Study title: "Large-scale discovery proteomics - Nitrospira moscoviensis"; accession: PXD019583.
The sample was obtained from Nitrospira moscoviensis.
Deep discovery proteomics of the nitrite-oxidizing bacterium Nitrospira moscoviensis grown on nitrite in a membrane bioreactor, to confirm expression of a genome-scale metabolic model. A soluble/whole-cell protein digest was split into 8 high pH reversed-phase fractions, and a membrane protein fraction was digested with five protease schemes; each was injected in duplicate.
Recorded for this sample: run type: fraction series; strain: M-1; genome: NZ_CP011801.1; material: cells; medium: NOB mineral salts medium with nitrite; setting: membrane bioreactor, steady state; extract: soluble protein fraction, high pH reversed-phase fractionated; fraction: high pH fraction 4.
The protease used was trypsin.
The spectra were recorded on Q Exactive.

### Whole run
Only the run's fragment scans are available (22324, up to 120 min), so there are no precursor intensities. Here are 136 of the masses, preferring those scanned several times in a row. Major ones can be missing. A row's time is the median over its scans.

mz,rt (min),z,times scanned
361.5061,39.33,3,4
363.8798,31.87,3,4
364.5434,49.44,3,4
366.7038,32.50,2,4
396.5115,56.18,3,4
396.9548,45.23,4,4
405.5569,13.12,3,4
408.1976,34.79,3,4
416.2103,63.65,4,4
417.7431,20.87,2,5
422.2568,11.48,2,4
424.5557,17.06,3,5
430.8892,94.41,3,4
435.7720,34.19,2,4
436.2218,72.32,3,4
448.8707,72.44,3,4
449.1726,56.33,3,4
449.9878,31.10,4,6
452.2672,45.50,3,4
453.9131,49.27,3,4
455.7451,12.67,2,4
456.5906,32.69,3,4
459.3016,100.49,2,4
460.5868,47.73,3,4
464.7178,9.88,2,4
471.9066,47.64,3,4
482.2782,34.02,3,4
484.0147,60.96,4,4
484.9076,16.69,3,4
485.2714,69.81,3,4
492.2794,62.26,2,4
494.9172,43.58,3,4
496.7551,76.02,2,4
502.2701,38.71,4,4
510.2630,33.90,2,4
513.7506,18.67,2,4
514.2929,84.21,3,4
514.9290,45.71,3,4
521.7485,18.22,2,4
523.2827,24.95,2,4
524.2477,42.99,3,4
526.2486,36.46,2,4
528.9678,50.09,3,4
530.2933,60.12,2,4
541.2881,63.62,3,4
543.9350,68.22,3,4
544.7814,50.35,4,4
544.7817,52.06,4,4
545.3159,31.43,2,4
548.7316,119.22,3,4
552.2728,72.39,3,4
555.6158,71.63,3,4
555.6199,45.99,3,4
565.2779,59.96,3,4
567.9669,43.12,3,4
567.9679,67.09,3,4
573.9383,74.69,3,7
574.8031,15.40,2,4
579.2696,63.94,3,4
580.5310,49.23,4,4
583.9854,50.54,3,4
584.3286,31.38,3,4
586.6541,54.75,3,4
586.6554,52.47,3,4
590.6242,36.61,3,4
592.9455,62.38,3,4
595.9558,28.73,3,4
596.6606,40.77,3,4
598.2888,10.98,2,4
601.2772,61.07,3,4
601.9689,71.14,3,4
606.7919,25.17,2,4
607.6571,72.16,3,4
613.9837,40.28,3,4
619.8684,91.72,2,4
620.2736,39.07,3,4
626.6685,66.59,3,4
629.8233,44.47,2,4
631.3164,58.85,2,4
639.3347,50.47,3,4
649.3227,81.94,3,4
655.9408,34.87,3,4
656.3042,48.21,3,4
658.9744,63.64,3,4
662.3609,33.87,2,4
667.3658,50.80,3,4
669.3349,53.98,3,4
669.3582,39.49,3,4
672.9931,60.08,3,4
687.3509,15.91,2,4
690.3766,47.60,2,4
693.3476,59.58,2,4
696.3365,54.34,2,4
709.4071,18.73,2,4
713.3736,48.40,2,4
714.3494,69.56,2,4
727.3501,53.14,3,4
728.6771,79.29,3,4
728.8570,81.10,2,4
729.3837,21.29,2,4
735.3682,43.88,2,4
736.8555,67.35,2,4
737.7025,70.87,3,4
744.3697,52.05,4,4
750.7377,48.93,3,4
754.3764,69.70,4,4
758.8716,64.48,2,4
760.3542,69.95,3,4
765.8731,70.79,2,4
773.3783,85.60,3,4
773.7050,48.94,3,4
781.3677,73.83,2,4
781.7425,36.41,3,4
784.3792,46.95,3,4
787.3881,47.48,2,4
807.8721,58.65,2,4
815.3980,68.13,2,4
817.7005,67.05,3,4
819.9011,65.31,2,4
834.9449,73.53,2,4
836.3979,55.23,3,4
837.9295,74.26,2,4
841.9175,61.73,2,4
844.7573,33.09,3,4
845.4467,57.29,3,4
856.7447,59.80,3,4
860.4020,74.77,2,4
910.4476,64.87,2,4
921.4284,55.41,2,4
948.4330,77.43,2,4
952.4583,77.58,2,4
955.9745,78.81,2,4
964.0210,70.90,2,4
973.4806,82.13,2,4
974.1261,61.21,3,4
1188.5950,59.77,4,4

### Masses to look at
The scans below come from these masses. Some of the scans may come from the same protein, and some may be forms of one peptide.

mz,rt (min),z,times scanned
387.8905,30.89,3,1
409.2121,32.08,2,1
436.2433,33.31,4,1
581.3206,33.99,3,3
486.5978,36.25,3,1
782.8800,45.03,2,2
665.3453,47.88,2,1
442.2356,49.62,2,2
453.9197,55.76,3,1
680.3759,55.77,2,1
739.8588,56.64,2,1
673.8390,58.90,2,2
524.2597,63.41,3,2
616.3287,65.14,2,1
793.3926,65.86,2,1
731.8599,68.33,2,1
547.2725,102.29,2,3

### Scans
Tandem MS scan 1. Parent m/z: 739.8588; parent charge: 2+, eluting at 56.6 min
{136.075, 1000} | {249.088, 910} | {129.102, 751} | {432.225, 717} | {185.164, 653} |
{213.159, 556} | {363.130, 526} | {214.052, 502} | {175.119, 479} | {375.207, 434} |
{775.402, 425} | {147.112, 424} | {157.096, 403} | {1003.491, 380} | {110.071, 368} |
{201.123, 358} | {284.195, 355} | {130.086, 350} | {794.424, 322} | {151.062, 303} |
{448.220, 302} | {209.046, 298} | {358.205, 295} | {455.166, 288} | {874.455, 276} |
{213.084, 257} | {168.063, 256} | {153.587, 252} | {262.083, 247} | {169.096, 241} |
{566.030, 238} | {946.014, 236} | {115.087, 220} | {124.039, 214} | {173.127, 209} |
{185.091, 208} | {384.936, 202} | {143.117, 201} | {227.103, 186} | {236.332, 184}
Matched peaks:
| m/z | ion |
|---|---|
| 129.102 | y1-H2O |
| 130.086 | y1-NH3 |
| 147.112 | y1 |
| 185.091 | b2-CH4SO |
| 249.088 | b2 |
| 363.130 | b3 |
| 375.207 | y3 |
| 432.225 | y4 |
| 775.402 | y7 |
| 874.455 | y8 |
Proposed sequence: TM[+15.9949]NLEVTELGPMK (confidence 99%)
Source protein: Trigger factor (tig, A0A0K2G6S9)

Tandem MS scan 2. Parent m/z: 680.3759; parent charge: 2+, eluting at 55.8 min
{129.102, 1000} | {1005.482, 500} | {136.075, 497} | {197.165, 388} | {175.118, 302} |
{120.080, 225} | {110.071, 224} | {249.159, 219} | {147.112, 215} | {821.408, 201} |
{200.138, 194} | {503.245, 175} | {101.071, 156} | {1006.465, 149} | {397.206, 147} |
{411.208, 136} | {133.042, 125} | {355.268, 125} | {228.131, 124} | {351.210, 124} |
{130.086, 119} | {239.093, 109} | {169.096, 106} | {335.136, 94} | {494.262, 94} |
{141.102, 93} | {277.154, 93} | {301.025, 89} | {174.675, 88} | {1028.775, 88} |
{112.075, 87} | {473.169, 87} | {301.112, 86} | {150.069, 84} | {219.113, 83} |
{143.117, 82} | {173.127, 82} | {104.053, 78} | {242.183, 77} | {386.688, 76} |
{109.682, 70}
Matched peaks:
| m/z | ion |
|---|---|
| 120.080 | imm(F) |
| 129.102 | y1-H2O |
| 130.086 | y1-NH3 |
| 147.112 | y1 |
| 200.138 | y2-H2O |
| 242.183 | b2 |
| 355.268 | b3 |
| 397.206 | PALD internal |
| 494.262 | y4 |
| 503.245 | y9++ |
| 1005.482 | y9 |
Proposed sequence: KILPALDDEFAK (confidence 90%)
Source protein: Trigger factor (tig, A0A0K2G6S9)

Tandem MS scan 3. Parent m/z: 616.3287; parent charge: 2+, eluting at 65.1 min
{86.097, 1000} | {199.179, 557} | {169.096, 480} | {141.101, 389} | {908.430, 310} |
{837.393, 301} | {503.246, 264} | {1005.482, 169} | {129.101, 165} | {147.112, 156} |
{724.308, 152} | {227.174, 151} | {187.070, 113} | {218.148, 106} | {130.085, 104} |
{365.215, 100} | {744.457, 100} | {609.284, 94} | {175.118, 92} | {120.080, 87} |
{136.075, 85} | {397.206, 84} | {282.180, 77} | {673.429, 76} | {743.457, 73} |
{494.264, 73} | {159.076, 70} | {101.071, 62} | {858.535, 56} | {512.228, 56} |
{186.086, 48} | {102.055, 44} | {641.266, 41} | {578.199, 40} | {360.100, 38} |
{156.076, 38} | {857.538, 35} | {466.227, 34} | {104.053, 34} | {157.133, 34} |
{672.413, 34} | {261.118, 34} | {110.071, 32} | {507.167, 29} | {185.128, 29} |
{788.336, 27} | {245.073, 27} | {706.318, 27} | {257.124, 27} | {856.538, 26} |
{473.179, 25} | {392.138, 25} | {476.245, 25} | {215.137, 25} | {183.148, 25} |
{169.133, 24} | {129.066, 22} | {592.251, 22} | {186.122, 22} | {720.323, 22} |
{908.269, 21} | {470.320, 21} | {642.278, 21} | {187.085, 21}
Against scan 2, this peptide measures about 128.09 Da lighter. The peaks in common include scan 2's y1, y9 and y9++. Moved by the same mass: that scan's b3 to 227.174 (b2 here).
Matched peaks:
| m/z | ion |
|---|---|
| 86.097 | imm(L/I) |
| 102.055 | imm(E) |
| 120.080 | imm(F) |
| 129.101 | y1-H2O |
| 130.085 | y1-NH3 |
| 141.101 | PA-CO internal |
| 147.112 | y1 |
| 157.133 | AL-CO internal |
| 169.096 | PA internal |
| 185.128 | AL internal |
| 199.179 | a2 |
| 218.148 | y2 |
| 227.174 | b2 |
| 245.073 | DE internal |
| 282.180 | LPA internal |
| 360.100 | DDE internal |
| 365.215 | y3 |
| 397.206 | PALD internal |
| 476.245 | y4-H2O |
| 503.246 | y9++ |
| 507.167 | DDEF internal |
| 512.228 | PALDD internal |
| 609.284 | y5 |
| 724.308 | y6 |
| 837.393 | y7 |
| 908.430 | y8 |
| 1005.482 | y9 |
Proposed sequence: ILPALDDEFAK (confidence 99%)
Source protein: Trigger factor (tig, A0A0K2G6S9)

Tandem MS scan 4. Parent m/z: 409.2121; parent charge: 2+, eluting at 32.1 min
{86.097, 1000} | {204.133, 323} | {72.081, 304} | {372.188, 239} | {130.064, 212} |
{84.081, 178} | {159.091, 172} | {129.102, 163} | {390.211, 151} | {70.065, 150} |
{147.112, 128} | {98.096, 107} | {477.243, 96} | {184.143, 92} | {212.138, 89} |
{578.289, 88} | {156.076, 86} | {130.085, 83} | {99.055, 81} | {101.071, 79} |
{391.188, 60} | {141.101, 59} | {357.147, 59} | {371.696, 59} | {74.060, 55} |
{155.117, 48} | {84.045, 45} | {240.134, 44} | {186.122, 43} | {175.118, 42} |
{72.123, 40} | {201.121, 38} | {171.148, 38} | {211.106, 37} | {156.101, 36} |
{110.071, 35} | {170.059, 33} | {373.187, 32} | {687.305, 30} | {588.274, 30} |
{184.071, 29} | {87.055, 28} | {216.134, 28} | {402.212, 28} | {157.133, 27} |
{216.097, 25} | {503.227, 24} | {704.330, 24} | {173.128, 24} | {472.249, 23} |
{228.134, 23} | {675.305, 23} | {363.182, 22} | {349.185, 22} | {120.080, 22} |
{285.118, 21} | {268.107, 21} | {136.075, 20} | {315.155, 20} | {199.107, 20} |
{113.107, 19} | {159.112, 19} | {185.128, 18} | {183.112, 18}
Matched peaks:
| m/z | ion |
|---|---|
| 70.065 | imm(P) |
| 84.045 | imm(Q-NH3) |
| 84.081 | imm(K-NH3) |
| 86.097 | imm(L/I) |
| 101.071 | imm(Q) |
| 129.102 | y1-H2O |
| 130.085 | y1-NH3 |
| 147.112 | y1 |
| 157.133 | a2 |
| 185.128 | b2 |
| 186.122 | y2-H2O |
| 204.133 | y2 |
| 687.305 | y7-NH3 |
| 704.330 | y7 |
Proposed sequence: LAQGPM[+15.9949]GK (confidence 25%)
Source protein: Oxidoreductase, zinc-binding dehydrogenase family (NITMOv2_0069, A0A0K2G6C0), if the peptide is right

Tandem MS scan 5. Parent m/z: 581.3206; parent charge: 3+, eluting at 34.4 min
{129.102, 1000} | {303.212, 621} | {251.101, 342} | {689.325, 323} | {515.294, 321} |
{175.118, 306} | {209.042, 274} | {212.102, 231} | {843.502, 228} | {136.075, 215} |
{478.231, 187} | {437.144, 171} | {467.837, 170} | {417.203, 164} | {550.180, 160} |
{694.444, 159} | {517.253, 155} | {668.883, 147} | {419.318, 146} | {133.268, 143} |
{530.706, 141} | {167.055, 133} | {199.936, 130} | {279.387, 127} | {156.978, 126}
Matched peaks:
| m/z | ion |
|---|---|
| 136.075 | imm(Y) |
| 175.118 | y1 |
| 212.102 | PN internal |
| 251.101 | a2 |
| 303.212 | y2 |
| 478.231 | b4 |
| 515.294 | y4 |
| 689.325 | b6 |
| 843.502 | y7 |
Proposed sequence: DYKAPNPISLKPDKR (confidence 90%)
Source protein: Trigger factor (tig, A0A0K2G6S9)

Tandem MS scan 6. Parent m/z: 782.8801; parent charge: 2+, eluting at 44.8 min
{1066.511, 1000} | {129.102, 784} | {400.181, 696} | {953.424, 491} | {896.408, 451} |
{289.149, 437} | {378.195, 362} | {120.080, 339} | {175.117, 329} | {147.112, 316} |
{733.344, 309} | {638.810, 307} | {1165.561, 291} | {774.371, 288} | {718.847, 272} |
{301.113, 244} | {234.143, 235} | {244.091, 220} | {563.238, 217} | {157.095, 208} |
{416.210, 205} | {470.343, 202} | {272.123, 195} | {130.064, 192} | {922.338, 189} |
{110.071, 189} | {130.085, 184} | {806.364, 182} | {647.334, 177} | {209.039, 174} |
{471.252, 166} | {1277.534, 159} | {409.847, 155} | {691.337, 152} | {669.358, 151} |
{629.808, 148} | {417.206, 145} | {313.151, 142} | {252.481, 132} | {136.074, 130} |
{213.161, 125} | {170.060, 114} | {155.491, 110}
Matched peaks:
| m/z | ion |
|---|---|
| 120.080 | imm(F) |
| 129.102 | a2 |
| 130.085 | y1-NH3 |
| 136.074 | imm(Y) |
| 147.112 | y1 |
| 157.095 | b2 |
| 234.143 | y2 |
| 244.091 | DQ internal |
| 272.123 | b3 |
| 301.113 | GDQ internal |
| 378.195 | y4 |
| 400.181 | b4 |
| 638.810 | y11-NH3++ |
| 647.334 | y11++ |
| 669.358 | y6 |
| 733.344 | y13++ |
| 774.371 | parent-NH3++ |
| 806.364 | y7 |
| 896.408 | b8 |
| 953.424 | y8 |
| 1066.511 | y9 |
Proposed sequence: VGDQVLFDKYSGSK and a sodium ion in place of a proton (+21.982 Da), position not fixed by the fragments (confidence 90%)
Source protein: Co-chaperonin GroES (groS, A0A0K2GAU8)

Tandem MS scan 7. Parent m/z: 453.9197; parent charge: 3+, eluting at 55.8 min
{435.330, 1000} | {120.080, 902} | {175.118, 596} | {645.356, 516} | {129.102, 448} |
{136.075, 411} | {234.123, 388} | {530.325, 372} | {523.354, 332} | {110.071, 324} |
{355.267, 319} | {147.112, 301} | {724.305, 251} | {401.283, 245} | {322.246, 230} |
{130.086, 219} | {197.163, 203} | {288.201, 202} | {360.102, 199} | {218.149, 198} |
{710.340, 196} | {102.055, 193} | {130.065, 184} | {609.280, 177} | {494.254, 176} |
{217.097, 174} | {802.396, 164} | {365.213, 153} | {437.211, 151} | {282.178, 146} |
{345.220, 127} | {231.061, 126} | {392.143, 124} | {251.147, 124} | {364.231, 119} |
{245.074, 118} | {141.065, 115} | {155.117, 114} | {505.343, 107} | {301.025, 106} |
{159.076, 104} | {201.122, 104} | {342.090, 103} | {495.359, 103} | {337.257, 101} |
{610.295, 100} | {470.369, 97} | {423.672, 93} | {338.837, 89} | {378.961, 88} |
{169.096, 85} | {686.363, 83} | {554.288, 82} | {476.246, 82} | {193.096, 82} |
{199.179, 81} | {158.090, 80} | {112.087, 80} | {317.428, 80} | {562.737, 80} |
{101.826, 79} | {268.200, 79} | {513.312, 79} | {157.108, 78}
The same neutral mass as scan 2, at another charge and at about the same time. Shared peaks include scan 2's b3, y1 and y4.
Matched peaks:
| m/z | ion |
|---|---|
| 102.055 | imm(E) |
| 120.080 | imm(F) |
| 129.102 | y1-H2O |
| 130.086 | y1-NH3 |
| 147.112 | y1 |
| 201.122 | y2-NH3 |
| 218.149 | y2 |
| 282.178 | LPA internal |
| 337.257 | b3-H2O |
| 342.090 | DDE-H2O internal |
| 355.267 | b3 |
| 360.102 | DDE internal |
| 365.213 | y3 |
| 392.143 | DEF internal |
| 476.246 | y4-H2O |
| 494.254 | y4 |
| 495.359 | a5 |
| 505.343 | b5-H2O |
| 523.354 | b5 |
| 609.280 | y5 |
| 724.305 | y6 |
Proposed sequence: KILPALDDEFAK (confidence 99%)
Source protein: Trigger factor (tig, A0A0K2G6S9)

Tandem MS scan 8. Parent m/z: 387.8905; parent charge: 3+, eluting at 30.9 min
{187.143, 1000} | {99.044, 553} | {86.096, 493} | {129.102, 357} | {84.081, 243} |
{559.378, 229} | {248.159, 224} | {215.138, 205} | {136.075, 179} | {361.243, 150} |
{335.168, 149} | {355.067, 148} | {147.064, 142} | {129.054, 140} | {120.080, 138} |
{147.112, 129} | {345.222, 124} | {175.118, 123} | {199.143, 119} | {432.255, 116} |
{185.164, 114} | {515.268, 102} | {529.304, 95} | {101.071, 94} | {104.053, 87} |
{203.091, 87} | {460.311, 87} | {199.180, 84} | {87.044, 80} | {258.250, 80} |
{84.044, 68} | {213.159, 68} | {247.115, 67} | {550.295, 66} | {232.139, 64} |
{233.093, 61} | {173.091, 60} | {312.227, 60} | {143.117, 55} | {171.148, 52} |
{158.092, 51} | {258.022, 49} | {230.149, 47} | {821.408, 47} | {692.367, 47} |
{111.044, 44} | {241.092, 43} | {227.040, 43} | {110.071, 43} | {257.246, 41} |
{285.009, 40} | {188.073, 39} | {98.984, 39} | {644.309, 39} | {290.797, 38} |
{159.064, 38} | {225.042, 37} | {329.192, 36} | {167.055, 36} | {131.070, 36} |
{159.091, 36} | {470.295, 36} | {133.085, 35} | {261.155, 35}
Matched peaks:
| m/z | ion |
|---|---|
| 84.044 | imm(E-H2O) |
| 84.081 | imm(K-NH3) |
| 86.096 | imm(L/I) |
| 136.075 | imm(Y) |
| 158.092 | y1-NH3 |
| 175.118 | y1 |
| 185.164 | a2 |
| 213.159 | b2 |
| 232.139 | y2 |
| 345.222 | y3 |
| 432.255 | y4 |
| 470.295 | b4 |
| 529.304 | y5 |
| 692.367 | y6 |
| 821.408 | y7 |
Proposed sequence: VLKEYPSLGR (confidence 99%)
Source protein: Plasmid stabilization system (NITMOv2_1312, A0A0K2G9X1)

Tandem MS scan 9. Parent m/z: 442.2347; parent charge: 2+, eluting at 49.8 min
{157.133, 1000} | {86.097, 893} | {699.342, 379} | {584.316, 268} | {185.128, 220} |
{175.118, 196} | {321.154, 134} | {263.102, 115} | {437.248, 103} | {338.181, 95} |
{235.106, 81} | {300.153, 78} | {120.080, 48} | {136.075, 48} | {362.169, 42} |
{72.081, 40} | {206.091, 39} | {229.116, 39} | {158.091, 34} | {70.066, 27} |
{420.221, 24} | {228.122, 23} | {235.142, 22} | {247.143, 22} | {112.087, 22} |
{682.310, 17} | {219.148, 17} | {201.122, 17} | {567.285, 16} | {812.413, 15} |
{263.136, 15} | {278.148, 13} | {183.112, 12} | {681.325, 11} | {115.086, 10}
Matched peaks:
| m/z | ion |
|---|---|
| 72.081 | imm(V) |
| 86.097 | imm(L/I) |
| 112.087 | imm(R-NH3) |
| 120.080 | imm(F) |
| 136.075 | imm(Y) |
| 157.133 | a2 |
| 158.091 | y1-NH3 |
| 175.118 | y1 |
| 185.128 | b2 |
| 201.122 | LD-CO internal |
| 219.148 | FV-CO internal |
| 229.116 | LD internal |
| 235.106 | DF-CO internal |
| 235.142 | VY-CO internal |
| 247.143 | FV internal |
| 263.102 | DF internal |
| 263.136 | VY internal |
| 300.153 | b3 |
| 321.154 | y2-NH3 |
| 338.181 | y2 |
| 362.169 | DFV internal |
| 420.221 | y3-NH3 |
| 437.248 | y3 |
| 567.285 | y4-NH3 |
| 584.316 | y4 |
| 681.325 | y5-H2O |
| 682.310 | y5-NH3 |
| 699.342 | y5 |
Proposed sequence: ALDFVYR (confidence 99%)
Source protein: Trigger factor (tig, A0A0K2G6S9)

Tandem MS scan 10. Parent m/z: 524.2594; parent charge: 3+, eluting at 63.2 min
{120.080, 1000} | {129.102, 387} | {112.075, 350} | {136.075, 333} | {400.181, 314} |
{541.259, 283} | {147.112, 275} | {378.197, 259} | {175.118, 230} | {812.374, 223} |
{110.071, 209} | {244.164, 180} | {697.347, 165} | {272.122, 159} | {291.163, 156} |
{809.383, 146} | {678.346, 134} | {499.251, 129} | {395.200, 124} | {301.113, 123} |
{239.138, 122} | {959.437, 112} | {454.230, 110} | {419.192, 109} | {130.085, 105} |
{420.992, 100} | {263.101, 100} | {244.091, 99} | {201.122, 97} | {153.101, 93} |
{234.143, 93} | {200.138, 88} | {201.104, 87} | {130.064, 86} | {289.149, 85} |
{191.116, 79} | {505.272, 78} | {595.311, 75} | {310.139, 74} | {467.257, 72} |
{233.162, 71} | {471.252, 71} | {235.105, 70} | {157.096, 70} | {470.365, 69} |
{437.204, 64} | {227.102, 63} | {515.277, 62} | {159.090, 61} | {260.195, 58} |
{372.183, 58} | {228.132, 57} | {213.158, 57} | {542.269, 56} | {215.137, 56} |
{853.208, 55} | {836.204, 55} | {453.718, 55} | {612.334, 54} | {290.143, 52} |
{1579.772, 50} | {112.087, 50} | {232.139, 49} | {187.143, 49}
Relative to scan 6, this peptide measures about 6.01 Da heavier. Shared peaks include that scan's b2, b3, b4, y1, y2 and y4. Moved by the same mass: that scan's y7 to 812.374, y8 to 959.437.
Matched peaks:
| m/z | ion |
|---|---|
| 120.080 | imm(F) |
| 129.102 | a2 |
| 130.085 | y1-NH3 |
| 136.075 | imm(Y) |
| 147.112 | y1 |
| 157.096 | b2 |
| 200.138 | QV-CO internal |
| 213.158 | VL internal |
| 228.132 | QV internal |
| 234.143 | y2 |
| 235.105 | FD-CO internal |
| 244.091 | DQ internal |
| 263.101 | FD internal |
| 272.122 | b3 |
| 291.163 | y3 |
| 301.113 | GDQ internal |
| 372.183 | a4 |
| 378.197 | y4 |
| 400.181 | b4 |
| 419.192 | FDK[+27.9949] internal |
| 471.252 | a5 |
| 499.251 | b5 |
| 541.259 | y5 |
| 595.311 | b6-NH3 |
| 612.334 | b6 |
| 697.347 | y6 |
| 812.374 | y7 |
| 959.437 | y8 |
Proposed sequence: VGDQVLFDK[+27.9949]YSGSK (confidence 90%)
Source protein: Co-chaperonin GroES (groS, A0A0K2GAU8)

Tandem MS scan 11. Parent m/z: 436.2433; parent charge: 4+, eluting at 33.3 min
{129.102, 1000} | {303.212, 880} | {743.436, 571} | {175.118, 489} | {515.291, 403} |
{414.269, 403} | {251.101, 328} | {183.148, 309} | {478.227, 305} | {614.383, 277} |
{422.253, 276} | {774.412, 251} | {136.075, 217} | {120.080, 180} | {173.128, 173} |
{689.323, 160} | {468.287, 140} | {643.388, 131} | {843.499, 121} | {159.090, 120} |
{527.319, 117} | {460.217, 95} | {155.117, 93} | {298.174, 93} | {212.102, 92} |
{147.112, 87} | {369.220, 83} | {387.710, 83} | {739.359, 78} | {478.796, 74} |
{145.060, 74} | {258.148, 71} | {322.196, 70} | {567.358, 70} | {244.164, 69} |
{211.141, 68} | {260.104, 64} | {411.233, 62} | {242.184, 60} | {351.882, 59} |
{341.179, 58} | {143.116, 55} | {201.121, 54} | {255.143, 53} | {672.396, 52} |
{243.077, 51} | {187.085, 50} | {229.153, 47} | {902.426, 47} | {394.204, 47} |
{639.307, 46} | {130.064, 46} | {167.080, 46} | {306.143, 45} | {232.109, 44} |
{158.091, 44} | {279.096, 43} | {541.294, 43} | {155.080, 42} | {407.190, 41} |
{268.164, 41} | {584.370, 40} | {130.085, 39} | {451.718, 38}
Same neutral mass as scan 5, at another charge. Recurring here: that scan's b4, b6, y1, y2, y4 and y7.
Matched peaks:
| m/z | ion |
|---|---|
| 136.075 | imm(Y) |
| 158.091 | y1-NH3 |
| 173.128 | IS-CO internal |
| 175.118 | y1 |
| 183.148 | PI-CO internal |
| 201.121 | IS internal |
| 211.141 | PI internal |
| 212.102 | PN internal |
| 242.184 | LK internal |
| 251.101 | a2 |
| 258.148 | y4++ |
| 279.096 | b2 |
| 298.174 | PIS internal |
| 303.212 | y2 |
| 322.196 | y5++ |
| 341.179 | KPD internal |
| 351.882 | y9+++ |
| 407.190 | b3 |
| 411.233 | KAPN internal |
| 422.253 | y7++ |
| 460.217 | b4-H2O |
| 478.227 | b4 |
| 478.796 | y8++ |
| 515.291 | y4 |
| 527.319 | y9++ |
| 643.388 | y5 |
| 689.323 | b6 |
| 843.499 | y7 |
Proposed sequence: DYKAPNPISLKPDKR (confidence 99%)
Source protein: Trigger factor (tig, A0A0K2G6S9)

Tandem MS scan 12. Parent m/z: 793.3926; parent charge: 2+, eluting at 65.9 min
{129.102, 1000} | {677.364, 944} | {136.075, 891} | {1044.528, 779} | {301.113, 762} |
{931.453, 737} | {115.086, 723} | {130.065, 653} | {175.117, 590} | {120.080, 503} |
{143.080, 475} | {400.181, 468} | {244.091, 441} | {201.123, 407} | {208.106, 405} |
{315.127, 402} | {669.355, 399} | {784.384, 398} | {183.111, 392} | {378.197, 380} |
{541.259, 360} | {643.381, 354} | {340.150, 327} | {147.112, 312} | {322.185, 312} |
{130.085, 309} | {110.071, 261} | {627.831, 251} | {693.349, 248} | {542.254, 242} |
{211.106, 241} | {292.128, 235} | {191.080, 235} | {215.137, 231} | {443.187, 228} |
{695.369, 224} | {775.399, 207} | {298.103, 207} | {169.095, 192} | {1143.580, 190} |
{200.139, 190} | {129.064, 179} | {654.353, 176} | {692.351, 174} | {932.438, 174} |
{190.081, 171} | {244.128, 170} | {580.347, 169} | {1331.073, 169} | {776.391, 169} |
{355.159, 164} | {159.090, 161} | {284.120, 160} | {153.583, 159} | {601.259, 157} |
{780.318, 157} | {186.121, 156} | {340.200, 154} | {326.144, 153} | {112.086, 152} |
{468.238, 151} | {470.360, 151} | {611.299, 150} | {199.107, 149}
Against scan 10, this peptide measures about 15.01 Da heavier. The peaks in common include scan 10's y1, y4 and y5.
Matched peaks:
| m/z | ion |
|---|---|
| 115.086 | a1 |
| 120.080 | imm(F) |
| 129.102 | y1-H2O |
| 130.085 | y1-NH3 |
| 136.075 | imm(Y) |
| 143.080 | b1 |
| 147.112 | y1 |
| 301.113 | GDQ internal |
| 315.127 | b3 |
| 378.197 | y4 |
| 400.181 | GDQV internal |
| 443.187 | b4 |
| 541.259 | y5 |
| 542.254 | b5 |
| 669.355 | y6 |
| 784.384 | y7 |
| 931.453 | y8 |
| 1044.528 | y9 |
Proposed sequence: [+43.0058]-VGDQVLFDKYSGSK (confidence 85%)
Source protein: Co-chaperonin GroES (groS, A0A0K2GAU8)

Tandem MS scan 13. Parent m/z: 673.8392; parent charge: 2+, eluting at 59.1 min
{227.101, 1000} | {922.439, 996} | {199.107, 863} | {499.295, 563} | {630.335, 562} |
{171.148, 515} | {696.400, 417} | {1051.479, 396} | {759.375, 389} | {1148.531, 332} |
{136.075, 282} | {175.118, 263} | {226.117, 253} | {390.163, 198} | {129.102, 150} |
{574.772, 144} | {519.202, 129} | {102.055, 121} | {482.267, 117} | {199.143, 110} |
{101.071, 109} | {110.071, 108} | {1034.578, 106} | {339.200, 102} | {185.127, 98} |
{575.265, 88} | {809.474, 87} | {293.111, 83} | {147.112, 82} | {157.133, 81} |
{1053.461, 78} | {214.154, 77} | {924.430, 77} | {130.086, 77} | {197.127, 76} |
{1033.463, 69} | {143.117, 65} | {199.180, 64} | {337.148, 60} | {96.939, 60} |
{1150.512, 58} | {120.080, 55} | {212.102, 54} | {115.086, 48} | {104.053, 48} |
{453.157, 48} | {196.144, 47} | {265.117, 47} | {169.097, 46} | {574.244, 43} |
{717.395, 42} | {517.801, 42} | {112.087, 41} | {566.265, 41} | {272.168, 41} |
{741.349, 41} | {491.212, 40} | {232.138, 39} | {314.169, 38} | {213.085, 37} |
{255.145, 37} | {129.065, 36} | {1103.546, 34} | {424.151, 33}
Matched peaks:
| m/z | ion |
|---|---|
| 102.055 | imm(E) |
| 104.053 | imm(M) |
| 112.087 | imm(R-NH3) |
| 136.075 | imm(Y) |
| 171.148 | a2 |
| 175.118 | y1 |
| 197.127 | VP internal |
| 199.107 | PE-CO internal |
| 199.143 | b2 |
| 212.102 | PN internal |
| 227.101 | PE internal |
| 265.117 | EY-CO internal |
| 293.111 | EY internal |
| 390.163 | PEY internal |
| 424.151 | YEM internal |
| 482.267 | y4-NH3 |
| 499.295 | y4 |
| 519.202 | PEYE internal |
| 574.772 | y9++ |
| 630.335 | y5 |
| 759.375 | y6 |
| 922.439 | y7 |
| 1033.463 | y8-H2O |
| 1051.479 | y8 |
| 1148.531 | y9 |
Proposed sequence: VVPEYEMPNLR (confidence 99%)
Source protein: Plasmid stabilization system (NITMOv2_1312, A0A0K2G9X1)

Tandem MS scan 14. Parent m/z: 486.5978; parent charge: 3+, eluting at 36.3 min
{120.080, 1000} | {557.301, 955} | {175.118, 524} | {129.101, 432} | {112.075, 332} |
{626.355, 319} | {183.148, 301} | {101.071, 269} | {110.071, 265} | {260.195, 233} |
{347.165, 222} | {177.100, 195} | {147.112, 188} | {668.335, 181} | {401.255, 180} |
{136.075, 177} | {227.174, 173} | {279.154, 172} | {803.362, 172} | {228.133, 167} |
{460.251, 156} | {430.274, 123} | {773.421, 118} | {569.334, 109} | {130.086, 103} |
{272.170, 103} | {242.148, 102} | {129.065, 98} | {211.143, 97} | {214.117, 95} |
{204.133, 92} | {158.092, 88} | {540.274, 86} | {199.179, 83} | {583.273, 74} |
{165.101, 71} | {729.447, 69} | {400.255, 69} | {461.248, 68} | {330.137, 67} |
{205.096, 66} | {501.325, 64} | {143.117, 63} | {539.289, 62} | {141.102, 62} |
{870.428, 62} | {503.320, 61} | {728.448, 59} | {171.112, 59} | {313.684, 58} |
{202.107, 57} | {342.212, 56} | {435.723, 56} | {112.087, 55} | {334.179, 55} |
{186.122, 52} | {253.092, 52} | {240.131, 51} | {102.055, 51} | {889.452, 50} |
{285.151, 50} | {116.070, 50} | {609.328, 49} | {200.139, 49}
Matched peaks:
| m/z | ion |
|---|---|
| 101.071 | imm(Q) |
| 112.087 | imm(R-NH3) |
| 120.080 | imm(F) |
| 143.117 | VA-CO internal |
| 158.092 | y1-NH3 |
| 171.112 | VA internal |
| 175.118 | y1 |
| 177.100 | GF-CO internal |
| 183.148 | PL-CO internal |
| 186.122 | NV-CO internal |
| 200.139 | AK[+27.9949]-CO internal |
| 205.096 | GF internal |
| 211.143 | PL internal |
| 214.117 | NV internal |
| 228.133 | AK[+27.9949] internal |
| 279.154 | y5++ |
| 313.684 | b6++ |
| 330.137 | y3-NH3 |
| 334.179 | y6-H2O++ |
| 342.212 | b3 |
| 347.165 | y3 |
| 460.251 | y4 |
| 539.289 | y5-H2O |
| 540.274 | y5-NH3 |
| 557.301 | y5 |
| 569.334 | b5 |
| 609.328 | b6-NH3 |
| 626.355 | b6 |
| 668.335 | y6-NH3 |
| 773.421 | b7 |
| 889.452 | y8 |
Proposed sequence: KNVAK[+27.9949]GFQPLGDR (confidence 90%)
Source protein: Co-chaperonin GroES (groS, A0A0K2GAU8)

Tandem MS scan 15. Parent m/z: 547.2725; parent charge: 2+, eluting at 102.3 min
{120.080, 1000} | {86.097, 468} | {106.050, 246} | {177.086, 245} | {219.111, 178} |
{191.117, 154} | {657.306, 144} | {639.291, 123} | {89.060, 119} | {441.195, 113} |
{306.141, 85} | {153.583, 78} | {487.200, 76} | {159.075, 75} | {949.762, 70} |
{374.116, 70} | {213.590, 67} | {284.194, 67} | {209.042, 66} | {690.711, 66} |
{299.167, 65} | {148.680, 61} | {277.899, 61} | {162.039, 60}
Matched peaks:
| m/z | ion |
|---|---|
| 86.097 | imm(L/I) |
| 106.050 | y1 |
| 120.080 | imm(F) |
| 159.075 | y2-H2O |
| 177.086 | y2 |
| 191.117 | FA-CO internal |
| 219.111 | FA internal |
| 284.194 | ILG internal |
| 306.141 | y3-H2O |
| 374.116 | b3 |
| 487.200 | b4 |
| 639.291 | b6-H2O |
| 657.306 | b6 |
Proposed sequence: EEDILGIFAS (confidence 99%)
Source protein: Co-chaperonin GroES (groS, A0A0K2GAU8)

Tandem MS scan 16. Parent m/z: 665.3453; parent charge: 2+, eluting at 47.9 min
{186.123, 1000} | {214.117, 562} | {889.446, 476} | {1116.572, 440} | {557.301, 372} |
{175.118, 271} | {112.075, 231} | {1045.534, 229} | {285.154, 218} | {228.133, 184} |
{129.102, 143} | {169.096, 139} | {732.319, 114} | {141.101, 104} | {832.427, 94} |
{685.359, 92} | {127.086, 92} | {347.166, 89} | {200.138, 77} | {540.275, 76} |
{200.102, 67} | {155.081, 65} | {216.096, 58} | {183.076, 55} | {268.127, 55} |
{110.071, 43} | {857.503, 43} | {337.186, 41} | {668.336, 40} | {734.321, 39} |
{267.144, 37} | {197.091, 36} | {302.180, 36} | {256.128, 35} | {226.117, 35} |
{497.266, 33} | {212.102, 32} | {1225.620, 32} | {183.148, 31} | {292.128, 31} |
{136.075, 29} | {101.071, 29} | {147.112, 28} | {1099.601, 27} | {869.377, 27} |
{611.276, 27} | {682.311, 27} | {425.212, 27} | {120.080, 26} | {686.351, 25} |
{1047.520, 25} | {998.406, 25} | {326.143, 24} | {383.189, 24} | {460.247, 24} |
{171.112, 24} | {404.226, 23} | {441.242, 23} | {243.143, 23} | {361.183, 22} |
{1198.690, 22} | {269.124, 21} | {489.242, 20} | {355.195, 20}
Against scan 14, this peptide measures about 128.10 Da lighter. Shared peaks include scan 14's y1, y3, y4, y5 and y8. Moved by the same mass: that scan's b3 to 214.117 (b2 here), b5 to 441.242 (b4 here).
Matched peaks:
| m/z | ion |
|---|---|
| 101.071 | imm(Q) |
| 120.080 | imm(F) |
| 171.112 | VA internal |
| 175.118 | y1 |
| 186.123 | a2 |
| 197.091 | b2-NH3 |
| 200.138 | AK[+27.9949]-CO internal |
| 214.117 | b2 |
| 226.117 | QP internal |
| 228.133 | AK[+27.9949] internal |
| 267.144 | b3-H2O |
| 268.127 | b3-NH3 |
| 285.154 | b3 |
| 347.166 | y3 |
| 361.183 | K[+27.9949]GF internal |
| 383.189 | PLGD internal |
| 441.242 | b4 |
| 460.247 | y4 |
| 489.242 | K[+27.9949]GFQ internal |
| 540.275 | y5-NH3 |
| 557.301 | y5 |
| 668.336 | y6-NH3 |
| 685.359 | y6 |
| 832.427 | y7 |
| 889.446 | y8 |
| 1045.534 | y9 |
| 1116.572 | y10 |
Proposed sequence: NVAK[+27.9949]GFQPLGDR (confidence 90%)
Source protein: Co-chaperonin GroES (groS, A0A0K2GAU8)

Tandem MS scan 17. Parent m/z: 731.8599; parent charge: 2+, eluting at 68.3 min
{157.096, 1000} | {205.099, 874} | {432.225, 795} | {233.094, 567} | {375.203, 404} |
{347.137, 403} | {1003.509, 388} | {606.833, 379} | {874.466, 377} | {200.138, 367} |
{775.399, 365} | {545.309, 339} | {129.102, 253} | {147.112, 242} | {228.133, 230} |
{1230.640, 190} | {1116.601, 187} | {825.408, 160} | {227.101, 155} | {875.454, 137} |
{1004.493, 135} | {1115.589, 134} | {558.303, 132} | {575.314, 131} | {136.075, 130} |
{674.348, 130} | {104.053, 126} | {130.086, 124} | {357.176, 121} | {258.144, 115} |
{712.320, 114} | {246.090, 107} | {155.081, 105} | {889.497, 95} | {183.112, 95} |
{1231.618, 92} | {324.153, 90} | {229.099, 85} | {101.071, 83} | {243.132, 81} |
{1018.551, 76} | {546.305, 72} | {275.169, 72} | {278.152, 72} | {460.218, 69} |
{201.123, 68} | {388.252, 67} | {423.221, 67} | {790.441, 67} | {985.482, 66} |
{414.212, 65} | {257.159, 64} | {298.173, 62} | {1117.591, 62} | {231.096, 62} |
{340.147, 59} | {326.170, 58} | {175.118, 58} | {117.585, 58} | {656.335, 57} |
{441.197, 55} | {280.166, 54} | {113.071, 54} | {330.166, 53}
Against scan 1, this peptide measures about 16.00 Da lighter. Shared peaks include that scan's y1, y3, y4, y7 and y8. Moved by the same mass: that scan's b2 to 233.094, b3 to 347.137.
Matched peaks:
| m/z | ion |
|---|---|
| 104.053 | imm(M) |
| 129.102 | y1-H2O |
| 130.086 | y1-NH3 |
| 147.112 | y1 |
| 155.081 | GP internal |
| 183.112 | VT-H2O internal |
| 200.138 | NL-CO internal |
| 201.123 | VT internal |
| 205.099 | a2 |
| 228.133 | NL internal |
| 229.099 | PM internal |
| 231.096 | TE internal |
| 233.094 | b2 |
| 243.132 | LE internal |
| 246.090 | MN internal |
| 278.152 | y2 |
| 330.166 | EVT internal |
| 347.137 | b3 |
| 357.176 | NLE internal |
| 375.203 | y3 |
| 414.212 | y4-H2O |
| 432.225 | y4 |
| 460.218 | b4 |
| 545.309 | y5 |
| 656.335 | y6-H2O |
| 674.348 | y6 |
| 775.399 | y7 |
| 874.466 | y8 |
| 1003.509 | y9 |
| 1116.601 | y10 |
| 1230.640 | y11 |
Proposed sequence: TMNLEVTELGPMK (confidence 90%)
Source protein: Trigger factor (tig, A0A0K2G6S9)

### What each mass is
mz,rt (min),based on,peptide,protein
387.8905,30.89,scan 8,VLKEYPSLGR,Plasmid stabilization system (A0A0K2G9X1)
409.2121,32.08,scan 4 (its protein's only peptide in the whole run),LAQGPM[+15.9949]GK (only a guess),"Oxidoreductase, zinc-binding dehydrogenase family (A0A0K2G6C0), if the peptide is right (rests on one peptide)"
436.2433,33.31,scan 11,DYKAPNPISLKPDKR,tig
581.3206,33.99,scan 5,DYKAPNPISLKPDKR,tig
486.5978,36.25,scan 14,KNVAK[+27.9949]GFQPLGDR,groS
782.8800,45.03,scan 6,VGDQVLFDKYSGSK with a sodium ion in place of a proton (+21.982 Da) (unlocalised),groS
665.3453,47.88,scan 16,NVAK[+27.9949]GFQPLGDR,groS
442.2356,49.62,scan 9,ALDFVYR,tig
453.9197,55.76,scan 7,KILPALDDEFAK,tig
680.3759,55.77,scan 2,KILPALDDEFAK,tig
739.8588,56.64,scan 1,TM[+15.9949]NLEVTELGPMK,tig
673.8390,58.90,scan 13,VVPEYEMPNLR,Plasmid stabilization system (A0A0K2G9X1)
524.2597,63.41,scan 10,VGDQVLFDK[+27.9949]YSGSK,groS
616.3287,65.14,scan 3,ILPALDDEFAK,tig
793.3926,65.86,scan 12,[+43.0058]-VGDQVLFDKYSGSK,groS
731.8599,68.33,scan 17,TMNLEVTELGPMK,tig
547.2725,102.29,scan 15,EEDILGIFAS,groS

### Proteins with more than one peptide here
- Scans 1, 2, 3, 5, 7, 9, 11 and 17: 5 peptides of Trigger factor (tig, A0A0K2G6S9). These scans cover residues 2-14, 123-137, 254-265 and 428-434 of its 440 residues.
- Scans 6, 10, 12, 14, 15 and 16: 4 peptides of Co-chaperonin GroES (groS, A0A0K2GAU8). These scans cover residues 9-21, 64-77 and 90-99 of its 99 residues.
- Scans 8 and 13: 2 peptides of Plasmid stabilization system (NITMOv2_1312, A0A0K2G9X1). These scans cover residues 42-62 of its 105 residues.